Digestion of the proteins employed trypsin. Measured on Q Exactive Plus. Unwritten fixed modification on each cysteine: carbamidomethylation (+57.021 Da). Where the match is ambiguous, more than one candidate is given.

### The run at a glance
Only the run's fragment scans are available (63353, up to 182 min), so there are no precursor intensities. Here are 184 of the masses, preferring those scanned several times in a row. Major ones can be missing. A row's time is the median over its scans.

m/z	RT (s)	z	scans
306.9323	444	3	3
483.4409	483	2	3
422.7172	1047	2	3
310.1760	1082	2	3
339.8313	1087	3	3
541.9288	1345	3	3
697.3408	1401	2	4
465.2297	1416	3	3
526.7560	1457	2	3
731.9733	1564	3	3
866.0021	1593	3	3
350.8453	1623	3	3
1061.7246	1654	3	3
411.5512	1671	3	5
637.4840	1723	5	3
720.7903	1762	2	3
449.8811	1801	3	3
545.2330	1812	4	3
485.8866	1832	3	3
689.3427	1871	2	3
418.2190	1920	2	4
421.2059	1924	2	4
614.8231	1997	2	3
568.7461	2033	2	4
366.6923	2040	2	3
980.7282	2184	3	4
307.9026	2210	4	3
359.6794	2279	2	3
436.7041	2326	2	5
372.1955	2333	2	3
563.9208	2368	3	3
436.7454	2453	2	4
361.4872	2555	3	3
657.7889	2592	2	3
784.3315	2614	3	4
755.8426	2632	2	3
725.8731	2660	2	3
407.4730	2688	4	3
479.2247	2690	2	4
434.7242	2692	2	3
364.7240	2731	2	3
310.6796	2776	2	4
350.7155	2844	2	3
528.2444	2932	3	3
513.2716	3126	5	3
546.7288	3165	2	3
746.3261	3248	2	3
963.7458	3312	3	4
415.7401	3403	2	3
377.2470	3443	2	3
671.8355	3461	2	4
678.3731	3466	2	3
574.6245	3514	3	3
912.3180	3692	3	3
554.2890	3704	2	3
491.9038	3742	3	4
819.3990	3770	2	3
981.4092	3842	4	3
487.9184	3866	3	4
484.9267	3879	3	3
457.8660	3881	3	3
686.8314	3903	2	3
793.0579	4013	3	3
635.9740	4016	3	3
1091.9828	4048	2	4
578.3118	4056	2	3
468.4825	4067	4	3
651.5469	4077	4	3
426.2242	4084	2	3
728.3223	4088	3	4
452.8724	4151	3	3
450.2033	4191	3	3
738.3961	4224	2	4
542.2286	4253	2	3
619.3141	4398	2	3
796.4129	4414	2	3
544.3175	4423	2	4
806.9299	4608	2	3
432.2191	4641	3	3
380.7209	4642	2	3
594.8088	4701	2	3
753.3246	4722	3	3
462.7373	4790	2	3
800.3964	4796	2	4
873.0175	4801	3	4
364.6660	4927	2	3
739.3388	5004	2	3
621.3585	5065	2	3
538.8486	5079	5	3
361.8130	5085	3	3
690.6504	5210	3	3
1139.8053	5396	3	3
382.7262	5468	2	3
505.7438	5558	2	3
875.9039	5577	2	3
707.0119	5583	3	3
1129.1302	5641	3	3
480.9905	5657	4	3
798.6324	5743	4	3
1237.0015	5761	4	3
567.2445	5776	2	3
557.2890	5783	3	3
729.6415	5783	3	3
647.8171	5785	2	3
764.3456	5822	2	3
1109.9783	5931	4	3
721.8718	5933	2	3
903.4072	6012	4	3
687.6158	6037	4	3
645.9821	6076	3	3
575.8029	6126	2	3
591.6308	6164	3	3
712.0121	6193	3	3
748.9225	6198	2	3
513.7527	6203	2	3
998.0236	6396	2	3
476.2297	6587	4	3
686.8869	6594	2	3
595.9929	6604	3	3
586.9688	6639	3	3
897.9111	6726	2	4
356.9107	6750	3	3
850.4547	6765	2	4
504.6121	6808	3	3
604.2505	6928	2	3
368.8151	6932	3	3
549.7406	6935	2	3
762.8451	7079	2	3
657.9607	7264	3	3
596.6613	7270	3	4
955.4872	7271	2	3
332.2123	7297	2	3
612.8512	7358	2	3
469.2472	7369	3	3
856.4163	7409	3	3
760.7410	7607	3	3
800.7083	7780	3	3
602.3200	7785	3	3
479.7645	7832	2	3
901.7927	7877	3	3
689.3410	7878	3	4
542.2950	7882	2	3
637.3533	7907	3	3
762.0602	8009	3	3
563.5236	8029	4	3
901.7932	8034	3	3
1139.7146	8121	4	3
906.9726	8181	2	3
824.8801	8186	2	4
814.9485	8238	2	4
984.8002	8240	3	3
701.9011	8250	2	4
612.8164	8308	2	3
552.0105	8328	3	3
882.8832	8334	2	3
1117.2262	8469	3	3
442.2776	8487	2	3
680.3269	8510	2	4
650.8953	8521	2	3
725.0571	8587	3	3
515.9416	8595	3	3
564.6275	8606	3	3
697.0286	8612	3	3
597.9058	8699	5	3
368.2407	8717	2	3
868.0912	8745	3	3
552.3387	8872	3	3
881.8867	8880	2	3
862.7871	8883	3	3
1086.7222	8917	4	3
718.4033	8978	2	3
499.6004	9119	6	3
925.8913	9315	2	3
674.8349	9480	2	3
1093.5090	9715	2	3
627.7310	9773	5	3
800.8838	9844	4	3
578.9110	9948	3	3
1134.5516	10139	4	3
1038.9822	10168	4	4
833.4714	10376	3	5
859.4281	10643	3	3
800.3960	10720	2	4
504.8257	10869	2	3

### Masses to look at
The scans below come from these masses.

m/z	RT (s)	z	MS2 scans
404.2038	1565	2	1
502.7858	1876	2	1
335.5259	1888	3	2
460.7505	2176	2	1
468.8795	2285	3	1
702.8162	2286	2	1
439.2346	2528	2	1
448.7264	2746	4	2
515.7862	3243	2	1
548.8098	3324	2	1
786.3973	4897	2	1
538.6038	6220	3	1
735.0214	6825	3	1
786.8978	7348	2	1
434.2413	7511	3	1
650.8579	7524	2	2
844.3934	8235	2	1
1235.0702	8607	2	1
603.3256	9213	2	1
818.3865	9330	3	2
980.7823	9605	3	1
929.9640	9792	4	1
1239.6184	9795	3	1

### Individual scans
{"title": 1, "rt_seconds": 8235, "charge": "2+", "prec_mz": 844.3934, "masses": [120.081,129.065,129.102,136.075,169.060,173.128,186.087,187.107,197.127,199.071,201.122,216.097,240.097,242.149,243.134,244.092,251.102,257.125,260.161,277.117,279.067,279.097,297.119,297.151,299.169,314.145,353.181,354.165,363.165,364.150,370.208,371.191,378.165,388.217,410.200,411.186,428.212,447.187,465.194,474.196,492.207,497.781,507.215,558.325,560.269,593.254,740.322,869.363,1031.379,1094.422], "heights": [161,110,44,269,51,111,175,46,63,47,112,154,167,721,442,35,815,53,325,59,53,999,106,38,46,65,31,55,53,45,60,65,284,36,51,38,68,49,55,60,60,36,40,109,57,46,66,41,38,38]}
Peak annotations: 260.161 (y2); 388.217 (y3); 558.325 (y5); 279.097 (b2); 378.165 (b3); 465.194 (b4); 593.254 (b5); 740.322 (b6); 869.363 (b7); 242.149 (y2-H2O); 243.134 (y2-NH3); 370.208 (y3-H2O); 371.191 (y3-NH3); 428.212 (y4-NH3); 447.187 (b4-H2O); 251.102 (a2); 173.128 (int. SL-CO); 186.087 (int. GQ); 187.107 (int. VS); 201.122 (int. SL); 216.097 (int. SQ); 257.125 (int. QQ); 277.117 (int. FE); 299.169 (int. LGQ); 314.145 (int. GQQ); 363.165 (int. SQF); 364.150 (int. FES); 492.207 (int. SQFE); 120.081 (immonium F); 136.075 (immonium Y)
Possible sequences: {"DYVSQFESSSLGQQL": 0.99}

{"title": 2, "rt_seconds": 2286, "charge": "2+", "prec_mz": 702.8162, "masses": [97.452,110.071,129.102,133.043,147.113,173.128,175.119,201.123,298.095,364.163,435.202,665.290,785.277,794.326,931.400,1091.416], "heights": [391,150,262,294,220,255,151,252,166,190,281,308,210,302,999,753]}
Peak annotations: 147.113 (y1); 364.163 (y3); 435.202 (y4); 665.290 (y6); 794.326 (y7); 931.400 (y8); 1091.416 (y9); 201.123 (b2); 129.102 (y1-H2O); 173.128 (a2); 298.095 (int. CH); 110.071 (immonium H); 133.043 (immonium C(cam))
Possible sequences: {"ISICHETEAGCK": 0.99}

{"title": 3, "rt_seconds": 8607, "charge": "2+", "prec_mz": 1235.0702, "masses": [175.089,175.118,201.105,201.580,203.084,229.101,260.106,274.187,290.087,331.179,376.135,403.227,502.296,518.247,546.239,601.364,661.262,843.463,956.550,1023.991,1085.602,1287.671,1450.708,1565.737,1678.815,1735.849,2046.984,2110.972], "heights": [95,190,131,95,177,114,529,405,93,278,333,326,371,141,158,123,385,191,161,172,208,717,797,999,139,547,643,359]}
Peak annotations: 175.118 (y1); 274.187 (y2); 403.227 (y3); 502.296 (y4); 601.364 (y5); 843.463 (y7); 956.550 (y8); 1450.708 (y12); 1565.737 (y13); 1678.815 (y14); 1735.849 (y15); 2110.972 (y18); 203.084 (b2); 260.106 (b3); 2046.984 (y18-CH4SO); 175.089 (a2); 201.105 (int. PM-CO); 229.101 (int. PM); 376.135 (int. PMM(ox)); 546.239 (int. PMM(ox)GL); 661.262 (int. PMM(ox)GLD)
Possible sequences: {"AMGVPMM(ox)GLDYSDEINQVVEVR": 0.45, "AMGVPM(ox)MGLDYSDEINQVVEVR": 0.45}
The peaks do not settle the modification site.

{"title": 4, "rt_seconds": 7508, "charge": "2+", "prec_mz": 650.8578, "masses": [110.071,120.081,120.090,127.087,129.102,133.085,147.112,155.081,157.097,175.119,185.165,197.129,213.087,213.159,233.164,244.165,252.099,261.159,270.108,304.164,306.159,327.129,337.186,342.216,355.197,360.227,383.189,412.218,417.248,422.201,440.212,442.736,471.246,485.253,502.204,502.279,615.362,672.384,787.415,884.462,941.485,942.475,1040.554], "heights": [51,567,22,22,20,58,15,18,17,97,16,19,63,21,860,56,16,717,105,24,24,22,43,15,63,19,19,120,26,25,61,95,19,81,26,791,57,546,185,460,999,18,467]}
Peak annotations: 175.119 (y1); 306.159 (y2); 502.279 (y4); 615.362 (y5); 672.384 (y6); 787.415 (y7); 884.462 (y8); 442.736 (y8++); 941.485 (y9); 471.246 (y9++); 1040.554 (y10); 261.159 (b2); 360.227 (b3); 417.248 (b4); 485.253 (y4-NH3); 342.216 (b3-H2O); 233.164 (a2); 127.087 (int. GP-CO); 129.102 (int. VG-CO); 155.081 (int. GP); 157.097 (int. VG); 185.165 (int. LV-CO); 197.129 (int. PV); 213.087 (int. PD); 213.159 (int. LV); 270.108 (int. GPD); 327.129 (int. GPDG); 383.189 (int. PDGI); 120.081 (immonium F)
Possible sequences: {"FLVGPDGIPVMR": 0.99}

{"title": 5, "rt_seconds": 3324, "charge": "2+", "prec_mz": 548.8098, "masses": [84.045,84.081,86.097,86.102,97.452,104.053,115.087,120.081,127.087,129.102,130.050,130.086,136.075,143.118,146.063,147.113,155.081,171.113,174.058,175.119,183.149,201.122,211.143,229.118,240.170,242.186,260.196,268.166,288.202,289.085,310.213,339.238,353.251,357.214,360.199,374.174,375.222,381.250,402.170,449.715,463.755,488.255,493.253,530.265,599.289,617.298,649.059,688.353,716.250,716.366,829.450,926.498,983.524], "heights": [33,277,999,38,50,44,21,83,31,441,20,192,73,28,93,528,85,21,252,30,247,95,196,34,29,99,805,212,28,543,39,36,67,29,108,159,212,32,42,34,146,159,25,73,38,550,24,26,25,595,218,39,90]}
Peak annotations: 360.199 (y3); 488.255 (y4); 617.298 (y5); 716.366 (y6); 829.450 (y7); 926.498 (y8); 463.755 (y8++); 983.524 (y9); 171.113 (b2); 268.166 (b3); 381.250 (b4); 130.050 (y1-NH3); 599.289 (y5-H2O); 143.118 (a2); 240.170 (a3); 353.251 (a4); 310.213 (int. PLV); 84.045 (immonium E-H2O); 86.097 (immonium L/I)
Possible sequences: {"LGPLVEQGRQ": 0.99}

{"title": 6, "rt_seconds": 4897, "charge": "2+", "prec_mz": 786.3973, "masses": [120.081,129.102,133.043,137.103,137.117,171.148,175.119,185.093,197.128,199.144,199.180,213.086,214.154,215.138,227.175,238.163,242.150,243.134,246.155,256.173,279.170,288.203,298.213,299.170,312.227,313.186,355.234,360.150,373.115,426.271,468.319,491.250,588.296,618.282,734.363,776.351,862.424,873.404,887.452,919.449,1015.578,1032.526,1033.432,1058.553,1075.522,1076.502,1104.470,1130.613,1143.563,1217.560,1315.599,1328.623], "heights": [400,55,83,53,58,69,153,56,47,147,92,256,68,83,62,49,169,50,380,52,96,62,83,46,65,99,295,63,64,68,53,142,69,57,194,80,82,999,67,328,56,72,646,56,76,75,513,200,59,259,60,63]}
Peak annotations: 175.119 (y1); 246.155 (y2); 618.282 (y6); 776.351 (y8); 873.404 (y9); 1033.432 (y10); 1104.470 (y11); 1217.560 (y12); 227.175 (b2); 355.234 (b3); 468.319 (b4); 199.180 (a2); 214.154 (int. LQ-CO); 242.150 (int. LQ); 313.186 (int. QLA); 426.271 (int. LQLA); 133.043 (immonium C(cam))
Possible sequences: {"LLQLACPGTGEADAR": 0.99}

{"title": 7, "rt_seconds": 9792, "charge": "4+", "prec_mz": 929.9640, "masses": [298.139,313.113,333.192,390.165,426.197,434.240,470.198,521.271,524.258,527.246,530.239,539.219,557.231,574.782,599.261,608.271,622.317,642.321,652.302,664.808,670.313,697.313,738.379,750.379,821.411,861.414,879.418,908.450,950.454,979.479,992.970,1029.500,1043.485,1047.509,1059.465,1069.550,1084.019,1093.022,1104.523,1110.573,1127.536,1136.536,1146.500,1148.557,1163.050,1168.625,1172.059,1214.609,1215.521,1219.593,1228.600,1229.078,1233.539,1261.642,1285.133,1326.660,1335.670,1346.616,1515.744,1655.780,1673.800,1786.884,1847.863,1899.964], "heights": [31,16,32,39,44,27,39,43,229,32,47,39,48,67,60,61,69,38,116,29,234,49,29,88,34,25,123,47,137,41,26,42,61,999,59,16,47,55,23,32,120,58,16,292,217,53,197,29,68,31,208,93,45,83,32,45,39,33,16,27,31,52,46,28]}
Peak annotations: 333.192 (y2); 434.240 (y3); 521.271 (y4); 622.317 (y5); 750.379 (y6); 879.418 (y7); 950.454 (y8); 1047.509 (y9); 524.258 (y9++); 1148.557 (y10); 574.782 (y10++); 1261.642 (y11); 1786.884 (y33++); 470.198 (b5); 557.231 (b6); 670.313 (b7); 1059.465 (b10); 530.239 (b10++); 1146.500 (b11); 1233.539 (b12); 1346.616 (b13); 1847.863 (b18); 992.970 (b19++); 1043.485 (b20++); 1093.022 (b21++); 1136.536 (b22++); 1172.059 (b23++); 1228.600 (b24++); 1285.133 (b25++); 1335.670 (b26++); 861.414 (y7-H2O); 1029.500 (y9-H2O); 539.219 (b6-H2O); 652.302 (b7-H2O); 1215.521 (b12-H2O); 608.271 (b12-H2O++); 664.808 (b13-H2O++); 1084.019 (b21-H2O++); 1127.536 (b22-H2O++); 1163.050 (b23-H2O++); 1219.593 (b24-H2O++); 1326.660 (b26-H2O++); 642.321 (a7); 298.139 (int. PAE); 390.165 (int. PYE); 426.197 (int. PAEQ); 527.246 (int. PAEQT)
Possible sequences: {"GSTSHSLPYESSISTALEHTVSALLTPAEQTSTWK": 0.99}

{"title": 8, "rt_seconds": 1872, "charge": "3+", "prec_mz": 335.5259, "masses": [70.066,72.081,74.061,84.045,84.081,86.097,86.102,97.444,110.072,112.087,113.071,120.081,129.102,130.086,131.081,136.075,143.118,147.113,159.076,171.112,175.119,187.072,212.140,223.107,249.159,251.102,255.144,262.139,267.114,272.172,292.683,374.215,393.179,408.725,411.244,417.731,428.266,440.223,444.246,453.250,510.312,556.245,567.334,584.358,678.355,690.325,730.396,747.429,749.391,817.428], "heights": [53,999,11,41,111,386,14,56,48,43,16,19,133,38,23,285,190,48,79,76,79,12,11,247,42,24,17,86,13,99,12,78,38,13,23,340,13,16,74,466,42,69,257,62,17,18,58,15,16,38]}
Peak annotations: 175.119 (y1); 272.172 (y2); 428.266 (y3); 584.358 (y5); 292.683 (y5++); 747.429 (y6); 374.215 (y6++); 417.731 (y7++); 453.250 (y8++); 171.112 (b2); 255.144 (y2-NH3); 411.244 (y3-NH3); 510.312 (y4-NH3); 567.334 (y5-NH3); 730.396 (y6-NH3); 817.428 (y7-NH3); 408.725 (y7-H2O++); 444.246 (y8-H2O++); 143.118 (a2); 131.081 (int. AS-CO); 159.076 (int. AS); 223.107 (int. SY-CO); 251.102 (int. SY); 70.066 (immonium P); 72.081 (immonium V); 112.087 (immonium R-NH3); 136.075 (immonium Y)
Possible sequences: {"VASYGVRPR": 0.99}

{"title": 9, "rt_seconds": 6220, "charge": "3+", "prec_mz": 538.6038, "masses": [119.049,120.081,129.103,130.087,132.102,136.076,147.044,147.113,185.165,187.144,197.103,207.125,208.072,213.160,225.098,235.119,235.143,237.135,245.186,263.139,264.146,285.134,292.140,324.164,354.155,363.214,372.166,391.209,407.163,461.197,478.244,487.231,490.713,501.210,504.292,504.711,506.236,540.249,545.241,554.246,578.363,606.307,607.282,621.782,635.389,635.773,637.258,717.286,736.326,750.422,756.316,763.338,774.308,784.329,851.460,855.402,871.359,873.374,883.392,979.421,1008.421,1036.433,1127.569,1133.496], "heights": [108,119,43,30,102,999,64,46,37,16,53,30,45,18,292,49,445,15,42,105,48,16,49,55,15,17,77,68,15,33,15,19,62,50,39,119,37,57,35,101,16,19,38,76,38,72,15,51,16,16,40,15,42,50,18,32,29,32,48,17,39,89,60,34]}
Peak annotations: 132.102 (y1); 245.186 (y2); 578.363 (y5); 635.389 (y6); 750.422 (y7); 851.460 (y8); 1127.569 (y10); 263.139 (b2); 487.231 (b4); 763.338 (b6); 979.421 (b8); 1036.433 (b9); 1133.496 (b10); 635.773 (b11++); 235.143 (a2); 185.165 (int. VL-CO); 197.103 (int. SH-CO); 207.125 (int. PH-CO); 213.160 (int. VL); 225.098 (int. SH); 235.119 (int. PH); 237.135 (int. HV); 285.134 (int. HF); 292.140 (int. GPH); 324.164 (int. VSH); 354.155 (int. SHF-H2O); 372.166 (int. SHF); 391.209 (int. GPHV); 501.210 (int. SHFE); 120.081 (immonium F); 136.076 (immonium Y)
Possible sequences: {"YVSHFETDGPHVLL": 0.99}

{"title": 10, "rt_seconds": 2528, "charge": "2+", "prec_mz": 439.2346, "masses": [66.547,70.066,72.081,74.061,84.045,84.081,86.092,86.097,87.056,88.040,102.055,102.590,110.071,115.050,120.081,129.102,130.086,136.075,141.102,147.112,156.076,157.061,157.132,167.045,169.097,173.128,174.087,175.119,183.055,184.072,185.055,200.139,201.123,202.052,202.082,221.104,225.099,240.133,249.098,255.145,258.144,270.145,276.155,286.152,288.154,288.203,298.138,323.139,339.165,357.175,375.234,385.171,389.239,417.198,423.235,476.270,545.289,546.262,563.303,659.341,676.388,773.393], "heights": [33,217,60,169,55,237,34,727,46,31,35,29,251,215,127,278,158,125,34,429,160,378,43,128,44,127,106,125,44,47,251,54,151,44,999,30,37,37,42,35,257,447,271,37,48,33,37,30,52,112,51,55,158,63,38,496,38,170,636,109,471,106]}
Peak annotations: 147.112 (y1); 276.155 (y2); 389.239 (y3); 476.270 (y4); 563.303 (y5); 676.388 (y6); 202.082 (b2); 129.102 (y1-H2O); 130.086 (y1-NH3); 258.144 (y2-H2O); 545.289 (y5-H2O); 184.072 (b2-H2O); 185.055 (b2-NH3); 298.138 (b3-NH3); 385.171 (b4-NH3); 174.087 (a2); 173.128 (int. LS-CO); 201.123 (int. LS); 270.145 (int. LSS-H2O); 288.154 (int. LSS); 417.198 (int. SSLE); 84.045 (immonium E-H2O); 84.081 (immonium K-NH3); 86.097 (immonium L/I); 87.056 (immonium N); 102.055 (immonium E)
Possible sequences: {"SNLSSLEK": 0.99}

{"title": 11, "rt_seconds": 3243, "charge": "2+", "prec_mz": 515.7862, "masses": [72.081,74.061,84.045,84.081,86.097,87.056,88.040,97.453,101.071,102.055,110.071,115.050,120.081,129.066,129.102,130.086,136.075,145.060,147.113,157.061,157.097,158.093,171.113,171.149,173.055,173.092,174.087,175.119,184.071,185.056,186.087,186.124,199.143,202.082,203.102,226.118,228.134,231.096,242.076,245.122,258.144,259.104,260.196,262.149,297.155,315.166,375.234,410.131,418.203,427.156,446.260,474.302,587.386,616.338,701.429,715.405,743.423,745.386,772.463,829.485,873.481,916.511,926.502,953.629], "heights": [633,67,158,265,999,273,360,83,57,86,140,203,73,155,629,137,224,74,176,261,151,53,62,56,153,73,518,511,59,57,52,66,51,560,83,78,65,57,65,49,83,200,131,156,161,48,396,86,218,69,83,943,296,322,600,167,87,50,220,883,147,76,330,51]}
Peak annotations: 175.119 (y1); 262.149 (y2); 375.234 (y3); 474.302 (y4); 587.386 (y5); 701.429 (y6); 772.463 (y7); 829.485 (y8); 916.511 (y9); 202.082 (b2); 259.104 (b3); 158.093 (y1-NH3); 245.122 (y2-NH3); 184.071 (b2-H2O); 185.056 (b2-NH3); 242.076 (b3-NH3); 427.156 (b5-NH3); 87.056 (a1); 174.087 (a2); 101.071 (int. GA-CO); 129.066 (int. GA); 145.060 (int. SG); 186.087 (int. AN); 228.134 (int. NI); 72.081 (immonium V); 86.097 (immonium L/I)
Possible sequences: {"NSGANIVLSR": 0.99}

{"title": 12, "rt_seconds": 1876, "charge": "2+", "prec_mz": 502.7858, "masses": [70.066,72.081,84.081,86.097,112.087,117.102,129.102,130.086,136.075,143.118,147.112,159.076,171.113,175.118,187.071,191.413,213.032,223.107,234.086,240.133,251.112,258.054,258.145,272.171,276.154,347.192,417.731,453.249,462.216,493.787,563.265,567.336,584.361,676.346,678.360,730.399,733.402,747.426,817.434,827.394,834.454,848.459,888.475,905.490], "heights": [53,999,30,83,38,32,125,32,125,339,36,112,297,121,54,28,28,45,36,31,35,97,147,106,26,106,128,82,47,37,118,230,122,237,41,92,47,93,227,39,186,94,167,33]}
Same neutral mass as scan 8, at another charge and at about the same time. Shared peaks include scan 8's b2, y1, y2, y5, y6, y7++ and y8++.
Peak annotations: 175.118 (y1); 272.171 (y2); 584.361 (y5); 747.426 (y6); 834.454 (y7); 417.731 (y7++); 905.490 (y8); 453.249 (y8++); 171.113 (b2); 258.145 (b3); 733.402 (b7); 567.336 (y5-NH3); 730.399 (y6-NH3); 817.434 (y7-NH3); 888.475 (y8-NH3); 240.133 (b3-H2O); 143.118 (a2); 159.076 (int. AS); 70.066 (immonium P); 72.081 (immonium V); 112.087 (immonium R-NH3); 136.075 (immonium Y)
Possible sequences: {"VASYGVRPR": 0.99}

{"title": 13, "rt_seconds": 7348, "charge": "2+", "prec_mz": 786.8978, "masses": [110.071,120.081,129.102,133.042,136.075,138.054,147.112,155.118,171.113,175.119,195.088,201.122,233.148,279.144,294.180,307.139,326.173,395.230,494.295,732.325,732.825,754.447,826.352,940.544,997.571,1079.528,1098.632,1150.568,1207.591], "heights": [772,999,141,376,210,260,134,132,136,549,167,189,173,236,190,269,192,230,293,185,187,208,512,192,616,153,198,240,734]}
Peak annotations: 147.112 (y1); 294.180 (y2); 395.230 (y3); 494.295 (y4); 754.447 (y6); 940.544 (y8); 997.571 (y9); 129.102 (y1-H2O); 120.081 (immonium F)
Possible sequences: {"GSDNTTGSVFIVTFK": 0.99}

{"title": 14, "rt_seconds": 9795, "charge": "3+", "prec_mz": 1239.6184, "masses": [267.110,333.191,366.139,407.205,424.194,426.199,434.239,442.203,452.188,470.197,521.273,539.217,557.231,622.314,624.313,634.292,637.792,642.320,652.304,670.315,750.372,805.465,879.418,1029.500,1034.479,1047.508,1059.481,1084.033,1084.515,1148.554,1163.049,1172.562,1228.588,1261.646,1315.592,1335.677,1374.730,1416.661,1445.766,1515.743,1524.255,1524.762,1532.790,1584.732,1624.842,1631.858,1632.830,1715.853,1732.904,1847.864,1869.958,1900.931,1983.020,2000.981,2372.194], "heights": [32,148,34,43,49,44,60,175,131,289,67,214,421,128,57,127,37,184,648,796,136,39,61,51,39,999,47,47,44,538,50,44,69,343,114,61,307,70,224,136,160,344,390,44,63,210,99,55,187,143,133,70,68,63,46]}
Same neutral mass as scan 7, at another charge and at about the same time. Recurring here: that scan's y3, y4, y5, y6, y7, y9, y10 and y11.
Peak annotations: 333.191 (y2); 434.239 (y3); 521.273 (y4); 622.314 (y5); 750.372 (y6); 879.418 (y7); 1047.508 (y9); 1148.554 (y10); 1261.646 (y11); 1374.730 (y12); 1445.766 (y13); 1532.790 (y14); 1631.858 (y15); 1732.904 (y16); 1869.958 (y17); 1524.255 (y28++); 470.197 (b5); 557.231 (b6); 670.315 (b7); 1059.481 (b10); 1847.864 (b18); 1228.588 (b24++); 1335.677 (b26++); 1029.500 (y9-H2O); 1515.743 (y14-NH3); 1715.853 (y16-NH3); 452.188 (b5-H2O); 539.217 (b6-H2O); 652.304 (b7-H2O); 1034.479 (b20-H2O++); 1084.033 (b21-H2O++); 1163.049 (b23-H2O++); 442.203 (a5); 642.320 (a7); 267.110 (int. EH); 426.199 (int. PAEQ); 1524.762 (y28++ 13C)
Possible sequences: {"GSTSHSLPYESSISTALEHTVSALLTPAEQTSTWK": 0.99}

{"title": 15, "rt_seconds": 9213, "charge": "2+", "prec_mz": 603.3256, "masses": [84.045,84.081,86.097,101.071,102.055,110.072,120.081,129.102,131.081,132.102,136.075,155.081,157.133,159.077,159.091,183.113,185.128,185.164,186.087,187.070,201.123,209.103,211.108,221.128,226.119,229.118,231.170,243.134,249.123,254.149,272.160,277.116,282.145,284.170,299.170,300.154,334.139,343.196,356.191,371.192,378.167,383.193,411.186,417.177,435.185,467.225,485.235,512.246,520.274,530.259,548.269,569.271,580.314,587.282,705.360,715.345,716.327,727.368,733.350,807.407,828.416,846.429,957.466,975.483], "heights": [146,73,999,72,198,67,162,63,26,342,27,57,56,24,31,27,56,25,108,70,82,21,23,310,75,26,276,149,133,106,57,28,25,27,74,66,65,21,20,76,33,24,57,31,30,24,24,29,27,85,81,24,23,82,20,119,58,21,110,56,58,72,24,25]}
Peak annotations: 132.102 (y1); 231.170 (y2); 249.123 (b2); 378.167 (b3); 435.185 (b4); 548.269 (b5); 733.350 (b7); 846.429 (b8); 975.483 (b9); 417.177 (b4-H2O); 530.259 (b5-H2O); 587.282 (b6-H2O); 715.345 (b7-H2O); 716.327 (b7-NH3); 828.416 (b8-H2O); 957.466 (b9-H2O); 221.128 (a2); 520.274 (a5); 705.360 (a7); 159.077 (int. EG-CO); 186.087 (int. GQ); 187.070 (int. EG); 201.123 (int. EV-CO); 211.108 (int. EV-H2O); 229.118 (int. EV); 243.134 (int. LE); 277.116 (int. FE); 282.145 (int. EGL-H2O); 299.170 (int. LGQ); 300.154 (int. EGL); 334.139 (int. FEG); 356.191 (int. GLGQ); 371.192 (int. QLE); 84.045 (immonium E-H2O); 86.097 (immonium L/I); 101.071 (immonium Q); 102.055 (immonium E); 120.081 (immonium F)
Possible sequences: {"TFEGLGQLEVL": 0.99}

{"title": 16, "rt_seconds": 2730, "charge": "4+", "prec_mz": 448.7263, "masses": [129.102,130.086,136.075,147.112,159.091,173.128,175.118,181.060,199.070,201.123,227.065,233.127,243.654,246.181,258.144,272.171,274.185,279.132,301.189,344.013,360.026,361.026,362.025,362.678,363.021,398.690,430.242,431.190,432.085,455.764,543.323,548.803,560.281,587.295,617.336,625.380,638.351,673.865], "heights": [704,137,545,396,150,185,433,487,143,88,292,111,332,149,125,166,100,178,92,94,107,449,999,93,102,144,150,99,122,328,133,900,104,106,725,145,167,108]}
Peak annotations: 175.118 (y1); 272.171 (y2); 625.380 (y5); 455.764 (y7++); 548.803 (y8++); 617.336 (y9++); 227.065 (b2-H2O); 159.091 (immonium W)
Possible sequences: {"EDNSIHWERPQKPR": 0.98}

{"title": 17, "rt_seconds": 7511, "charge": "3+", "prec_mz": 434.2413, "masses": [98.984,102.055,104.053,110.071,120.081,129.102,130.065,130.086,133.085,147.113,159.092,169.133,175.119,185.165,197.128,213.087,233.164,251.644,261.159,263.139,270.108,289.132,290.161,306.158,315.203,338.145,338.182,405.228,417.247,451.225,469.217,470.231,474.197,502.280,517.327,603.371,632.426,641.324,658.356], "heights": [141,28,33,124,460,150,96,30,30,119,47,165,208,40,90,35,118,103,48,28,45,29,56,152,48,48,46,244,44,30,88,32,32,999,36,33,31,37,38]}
Same neutral mass as scan 4, in a different charge state and at about the same time. The peaks in common include scan 4's b2, b4, y1, y2 and y4.
Peak annotations: 175.119 (y1); 306.158 (y2); 405.228 (y3); 502.280 (y4); 251.644 (y4++); 261.159 (b2); 417.247 (b4); 289.132 (y2-NH3); 233.164 (a2); 169.133 (int. PV-CO); 197.128 (int. PV); 213.087 (int. PD); 270.108 (int. GPD); 104.053 (immonium M); 120.081 (immonium F)
Possible sequences: {"FLVGPDGIPVMR": 0.99}

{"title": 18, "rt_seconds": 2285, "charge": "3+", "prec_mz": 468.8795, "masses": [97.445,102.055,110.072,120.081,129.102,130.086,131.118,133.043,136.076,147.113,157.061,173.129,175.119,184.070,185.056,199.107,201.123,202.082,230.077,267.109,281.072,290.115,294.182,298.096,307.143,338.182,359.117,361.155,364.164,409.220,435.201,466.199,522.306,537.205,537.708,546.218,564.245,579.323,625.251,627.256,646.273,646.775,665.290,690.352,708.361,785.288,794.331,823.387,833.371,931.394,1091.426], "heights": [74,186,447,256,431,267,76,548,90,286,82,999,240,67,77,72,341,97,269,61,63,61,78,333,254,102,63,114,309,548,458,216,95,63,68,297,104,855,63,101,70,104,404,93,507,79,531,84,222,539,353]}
The same neutral mass as scan 2, in a different charge state and at about the same time. Shared peaks include scan 2's b2, y1, y3, y4, y6, y7, y8 and y9.
Peak annotations: 147.113 (y1); 307.143 (y2); 364.164 (y3); 435.201 (y4); 564.245 (y5); 665.290 (y6); 794.331 (y7); 931.394 (y8); 466.199 (y8++); 1091.426 (y9); 546.218 (y9++); 646.273 (y11++); 201.123 (b2); 129.102 (y1-H2O); 130.086 (y1-NH3); 290.115 (y2-NH3); 537.205 (y9-H2O++); 173.129 (a2); 267.109 (int. HE); 298.096 (int. CH); 361.155 (int. SIC); 102.055 (immonium E); 110.072 (immonium H); 133.043 (immonium C(cam)); 537.708 (y9-H2O++ 13C); 646.775 (y11++ 13C)
Possible sequences: {"ISICHETEAGCK": 0.99}

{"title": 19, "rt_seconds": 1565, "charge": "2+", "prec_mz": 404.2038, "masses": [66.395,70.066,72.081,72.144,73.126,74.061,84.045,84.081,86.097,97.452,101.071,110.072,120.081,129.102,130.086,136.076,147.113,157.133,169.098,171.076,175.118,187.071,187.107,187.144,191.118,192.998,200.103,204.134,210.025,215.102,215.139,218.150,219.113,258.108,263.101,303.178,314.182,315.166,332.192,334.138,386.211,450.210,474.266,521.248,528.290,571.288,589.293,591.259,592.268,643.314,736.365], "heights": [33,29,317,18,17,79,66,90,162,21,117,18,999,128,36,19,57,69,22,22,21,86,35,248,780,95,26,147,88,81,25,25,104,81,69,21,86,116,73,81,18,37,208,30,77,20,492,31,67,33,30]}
Peak annotations: 147.113 (y1); 204.134 (y2); 332.192 (y3); 474.266 (y5); 589.293 (y6); 736.365 (y7); 219.113 (b2); 334.138 (b3); 129.102 (y1-H2O); 130.086 (y1-NH3); 187.107 (y2-NH3); 314.182 (y3-H2O); 315.166 (y3-NH3); 571.288 (y6-H2O); 191.118 (a2); 187.071 (int. DA); 200.103 (int. AQ); 258.108 (int. DAA); 263.101 (int. FD); 84.045 (immonium Q-NH3); 84.081 (immonium K-NH3); 101.071 (immonium Q); 120.081 (immonium F)
Possible sequences: {"AFDAAQGK": 0.99}

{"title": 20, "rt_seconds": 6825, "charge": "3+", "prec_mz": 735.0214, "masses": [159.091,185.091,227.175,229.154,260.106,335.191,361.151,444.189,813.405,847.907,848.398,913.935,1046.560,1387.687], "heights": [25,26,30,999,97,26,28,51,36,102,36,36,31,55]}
Peak annotations: 229.154 (y2); 260.106 (b2); 361.151 (b3); 1387.687 (b12); 813.405 (b14++); 444.189 (b4-H2O); 847.907 (b15-H2O++); 848.398 (b15-NH3++)
Possible sequences: {"MQTTIKENVDNLHTSMMPL": 0.90}

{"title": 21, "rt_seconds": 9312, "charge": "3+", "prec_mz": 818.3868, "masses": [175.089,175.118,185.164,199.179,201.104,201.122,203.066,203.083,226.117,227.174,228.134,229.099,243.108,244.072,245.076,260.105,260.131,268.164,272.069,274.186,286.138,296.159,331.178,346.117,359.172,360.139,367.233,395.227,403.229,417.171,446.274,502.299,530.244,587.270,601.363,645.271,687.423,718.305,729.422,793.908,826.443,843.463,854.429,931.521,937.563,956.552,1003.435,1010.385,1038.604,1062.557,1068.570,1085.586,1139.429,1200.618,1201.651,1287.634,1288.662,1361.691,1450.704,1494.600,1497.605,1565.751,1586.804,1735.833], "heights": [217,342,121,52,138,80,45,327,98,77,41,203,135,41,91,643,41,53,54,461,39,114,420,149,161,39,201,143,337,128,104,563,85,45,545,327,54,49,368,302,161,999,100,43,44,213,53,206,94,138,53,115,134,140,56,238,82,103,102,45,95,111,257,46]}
Peak annotations: 175.118 (y1); 274.186 (y2); 403.229 (y3); 502.299 (y4); 601.363 (y5); 729.422 (y6); 843.463 (y7); 956.552 (y8); 1085.586 (y9); 1200.618 (y10); 1287.634 (y11); 1450.704 (y12); 1565.751 (y13); 1735.833 (y15); 203.083 (b2); 260.105 (b3); 359.172 (b4); 587.270 (b6); 718.305 (b7); 1003.435 (b10); 1497.605 (b14); 826.443 (y7-NH3); 1068.570 (y9-NH3); 175.089 (a2); 331.178 (a4); 201.104 (int. PM-CO); 203.066 (int. SD); 228.134 (int. IN); 229.099 (int. PM); 243.108 (int. NQ); 245.076 (int. DE); 286.138 (int. GLD); 360.139 (int. PMM); 530.244 (int. PMMGL); 645.271 (int. PMMGLD)
Possible sequences: {"AMGVPMMGLDYSDEINQVVEVR": 0.99}

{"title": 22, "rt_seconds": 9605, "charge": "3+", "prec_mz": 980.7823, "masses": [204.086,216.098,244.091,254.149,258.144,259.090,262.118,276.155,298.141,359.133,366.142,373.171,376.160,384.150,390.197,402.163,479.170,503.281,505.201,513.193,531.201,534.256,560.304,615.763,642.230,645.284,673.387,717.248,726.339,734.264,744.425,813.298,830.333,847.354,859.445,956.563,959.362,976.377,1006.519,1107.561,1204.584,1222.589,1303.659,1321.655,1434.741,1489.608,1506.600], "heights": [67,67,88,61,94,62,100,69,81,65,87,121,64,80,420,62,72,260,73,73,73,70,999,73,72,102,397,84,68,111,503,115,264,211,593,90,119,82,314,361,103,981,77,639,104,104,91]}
Peak annotations: 276.155 (y2); 390.197 (y3); 503.281 (y4); 560.304 (y5); 673.387 (y6); 744.425 (y7); 859.445 (y8); 1006.519 (y9); 1107.561 (y10); 1222.589 (y11); 1321.655 (y12); 1434.741 (y13); 262.118 (b2); 376.160 (b3); 505.201 (b4); 734.264 (b6); 847.354 (b7); 1506.600 (b13); 258.144 (y2-H2O); 373.171 (y3-NH3); 1204.584 (y11-H2O); 1303.659 (y12-H2O); 359.133 (b3-NH3); 717.248 (b6-NH3); 830.333 (b7-NH3); 959.362 (b8-NH3); 216.098 (int. NT); 244.091 (int. NE); 259.090 (int. EE); 402.163 (int. EGNT)
Possible sequences: {"FNNENDIEGNTEEIVDTFDALGLNEK": 0.99}

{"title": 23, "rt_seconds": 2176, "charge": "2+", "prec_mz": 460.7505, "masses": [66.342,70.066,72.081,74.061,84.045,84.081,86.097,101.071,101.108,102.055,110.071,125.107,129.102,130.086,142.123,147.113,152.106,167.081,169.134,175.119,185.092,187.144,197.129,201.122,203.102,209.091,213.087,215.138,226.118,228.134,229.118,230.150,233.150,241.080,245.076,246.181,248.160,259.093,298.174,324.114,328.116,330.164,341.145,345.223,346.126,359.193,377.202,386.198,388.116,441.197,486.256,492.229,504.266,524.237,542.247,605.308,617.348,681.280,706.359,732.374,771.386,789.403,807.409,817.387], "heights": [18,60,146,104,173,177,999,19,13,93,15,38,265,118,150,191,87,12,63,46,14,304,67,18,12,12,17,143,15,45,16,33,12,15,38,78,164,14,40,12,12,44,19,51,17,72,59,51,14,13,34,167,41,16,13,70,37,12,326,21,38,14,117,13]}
Peak annotations: 147.113 (y1); 248.160 (y2); 377.202 (y3); 492.229 (y4); 605.308 (y5); 706.359 (y6); 807.409 (y7); 215.138 (b2); 129.102 (y1-H2O); 130.086 (y1-NH3); 230.150 (y2-H2O); 359.193 (y3-H2O); 789.403 (y7-H2O); 197.129 (b2-H2O); 298.174 (b3-H2O); 187.144 (a2); 185.092 (int. TT-H2O); 201.122 (int. ID-CO); 203.102 (int. TT); 229.118 (int. ID); 245.076 (int. DE); 330.164 (int. TID); 346.126 (int. DET); 74.061 (immonium T); 84.045 (immonium E-H2O); 84.081 (immonium K-NH3); 86.097 (immonium L/I); 101.108 (immonium K); 102.055 (immonium E)
Possible sequences: {"LTTIDETK": 0.99}

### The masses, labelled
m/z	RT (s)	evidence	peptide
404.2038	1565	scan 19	AFDAAQGK
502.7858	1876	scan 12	VASYGVRPR
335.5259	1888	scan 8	VASYGVRPR
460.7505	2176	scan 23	LTTIDETK
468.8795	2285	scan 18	ISICHETEAGCK
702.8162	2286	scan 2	ISICHETEAGCK
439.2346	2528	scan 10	SNLSSLEK
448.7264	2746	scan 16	EDNSIHWERPQKPR
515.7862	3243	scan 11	NSGANIVLSR
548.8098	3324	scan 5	LGPLVEQGRQ
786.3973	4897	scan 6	LLQLACPGTGEADAR
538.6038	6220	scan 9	YVSHFETDGPHVLL
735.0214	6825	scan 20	MQTTIKENVDNLHTSMMPL
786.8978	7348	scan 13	GSDNTTGSVFIVTFK
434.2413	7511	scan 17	FLVGPDGIPVMR
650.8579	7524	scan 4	FLVGPDGIPVMR
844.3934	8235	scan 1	DYVSQFESSSLGQQL
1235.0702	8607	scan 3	AMGVPMM(ox)GLDYSDEINQVVEVR (site uncertain)
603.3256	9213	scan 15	TFEGLGQLEVL
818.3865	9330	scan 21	AMGVPMMGLDYSDEINQVVEVR
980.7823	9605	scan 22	FNNENDIEGNTEEIVDTFDALGLNEK
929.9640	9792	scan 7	GSTSHSLPYESSISTALEHTVSALLTPAEQTSTWK
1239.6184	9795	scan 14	GSTSHSLPYESSISTALEHTVSALLTPAEQTSTWK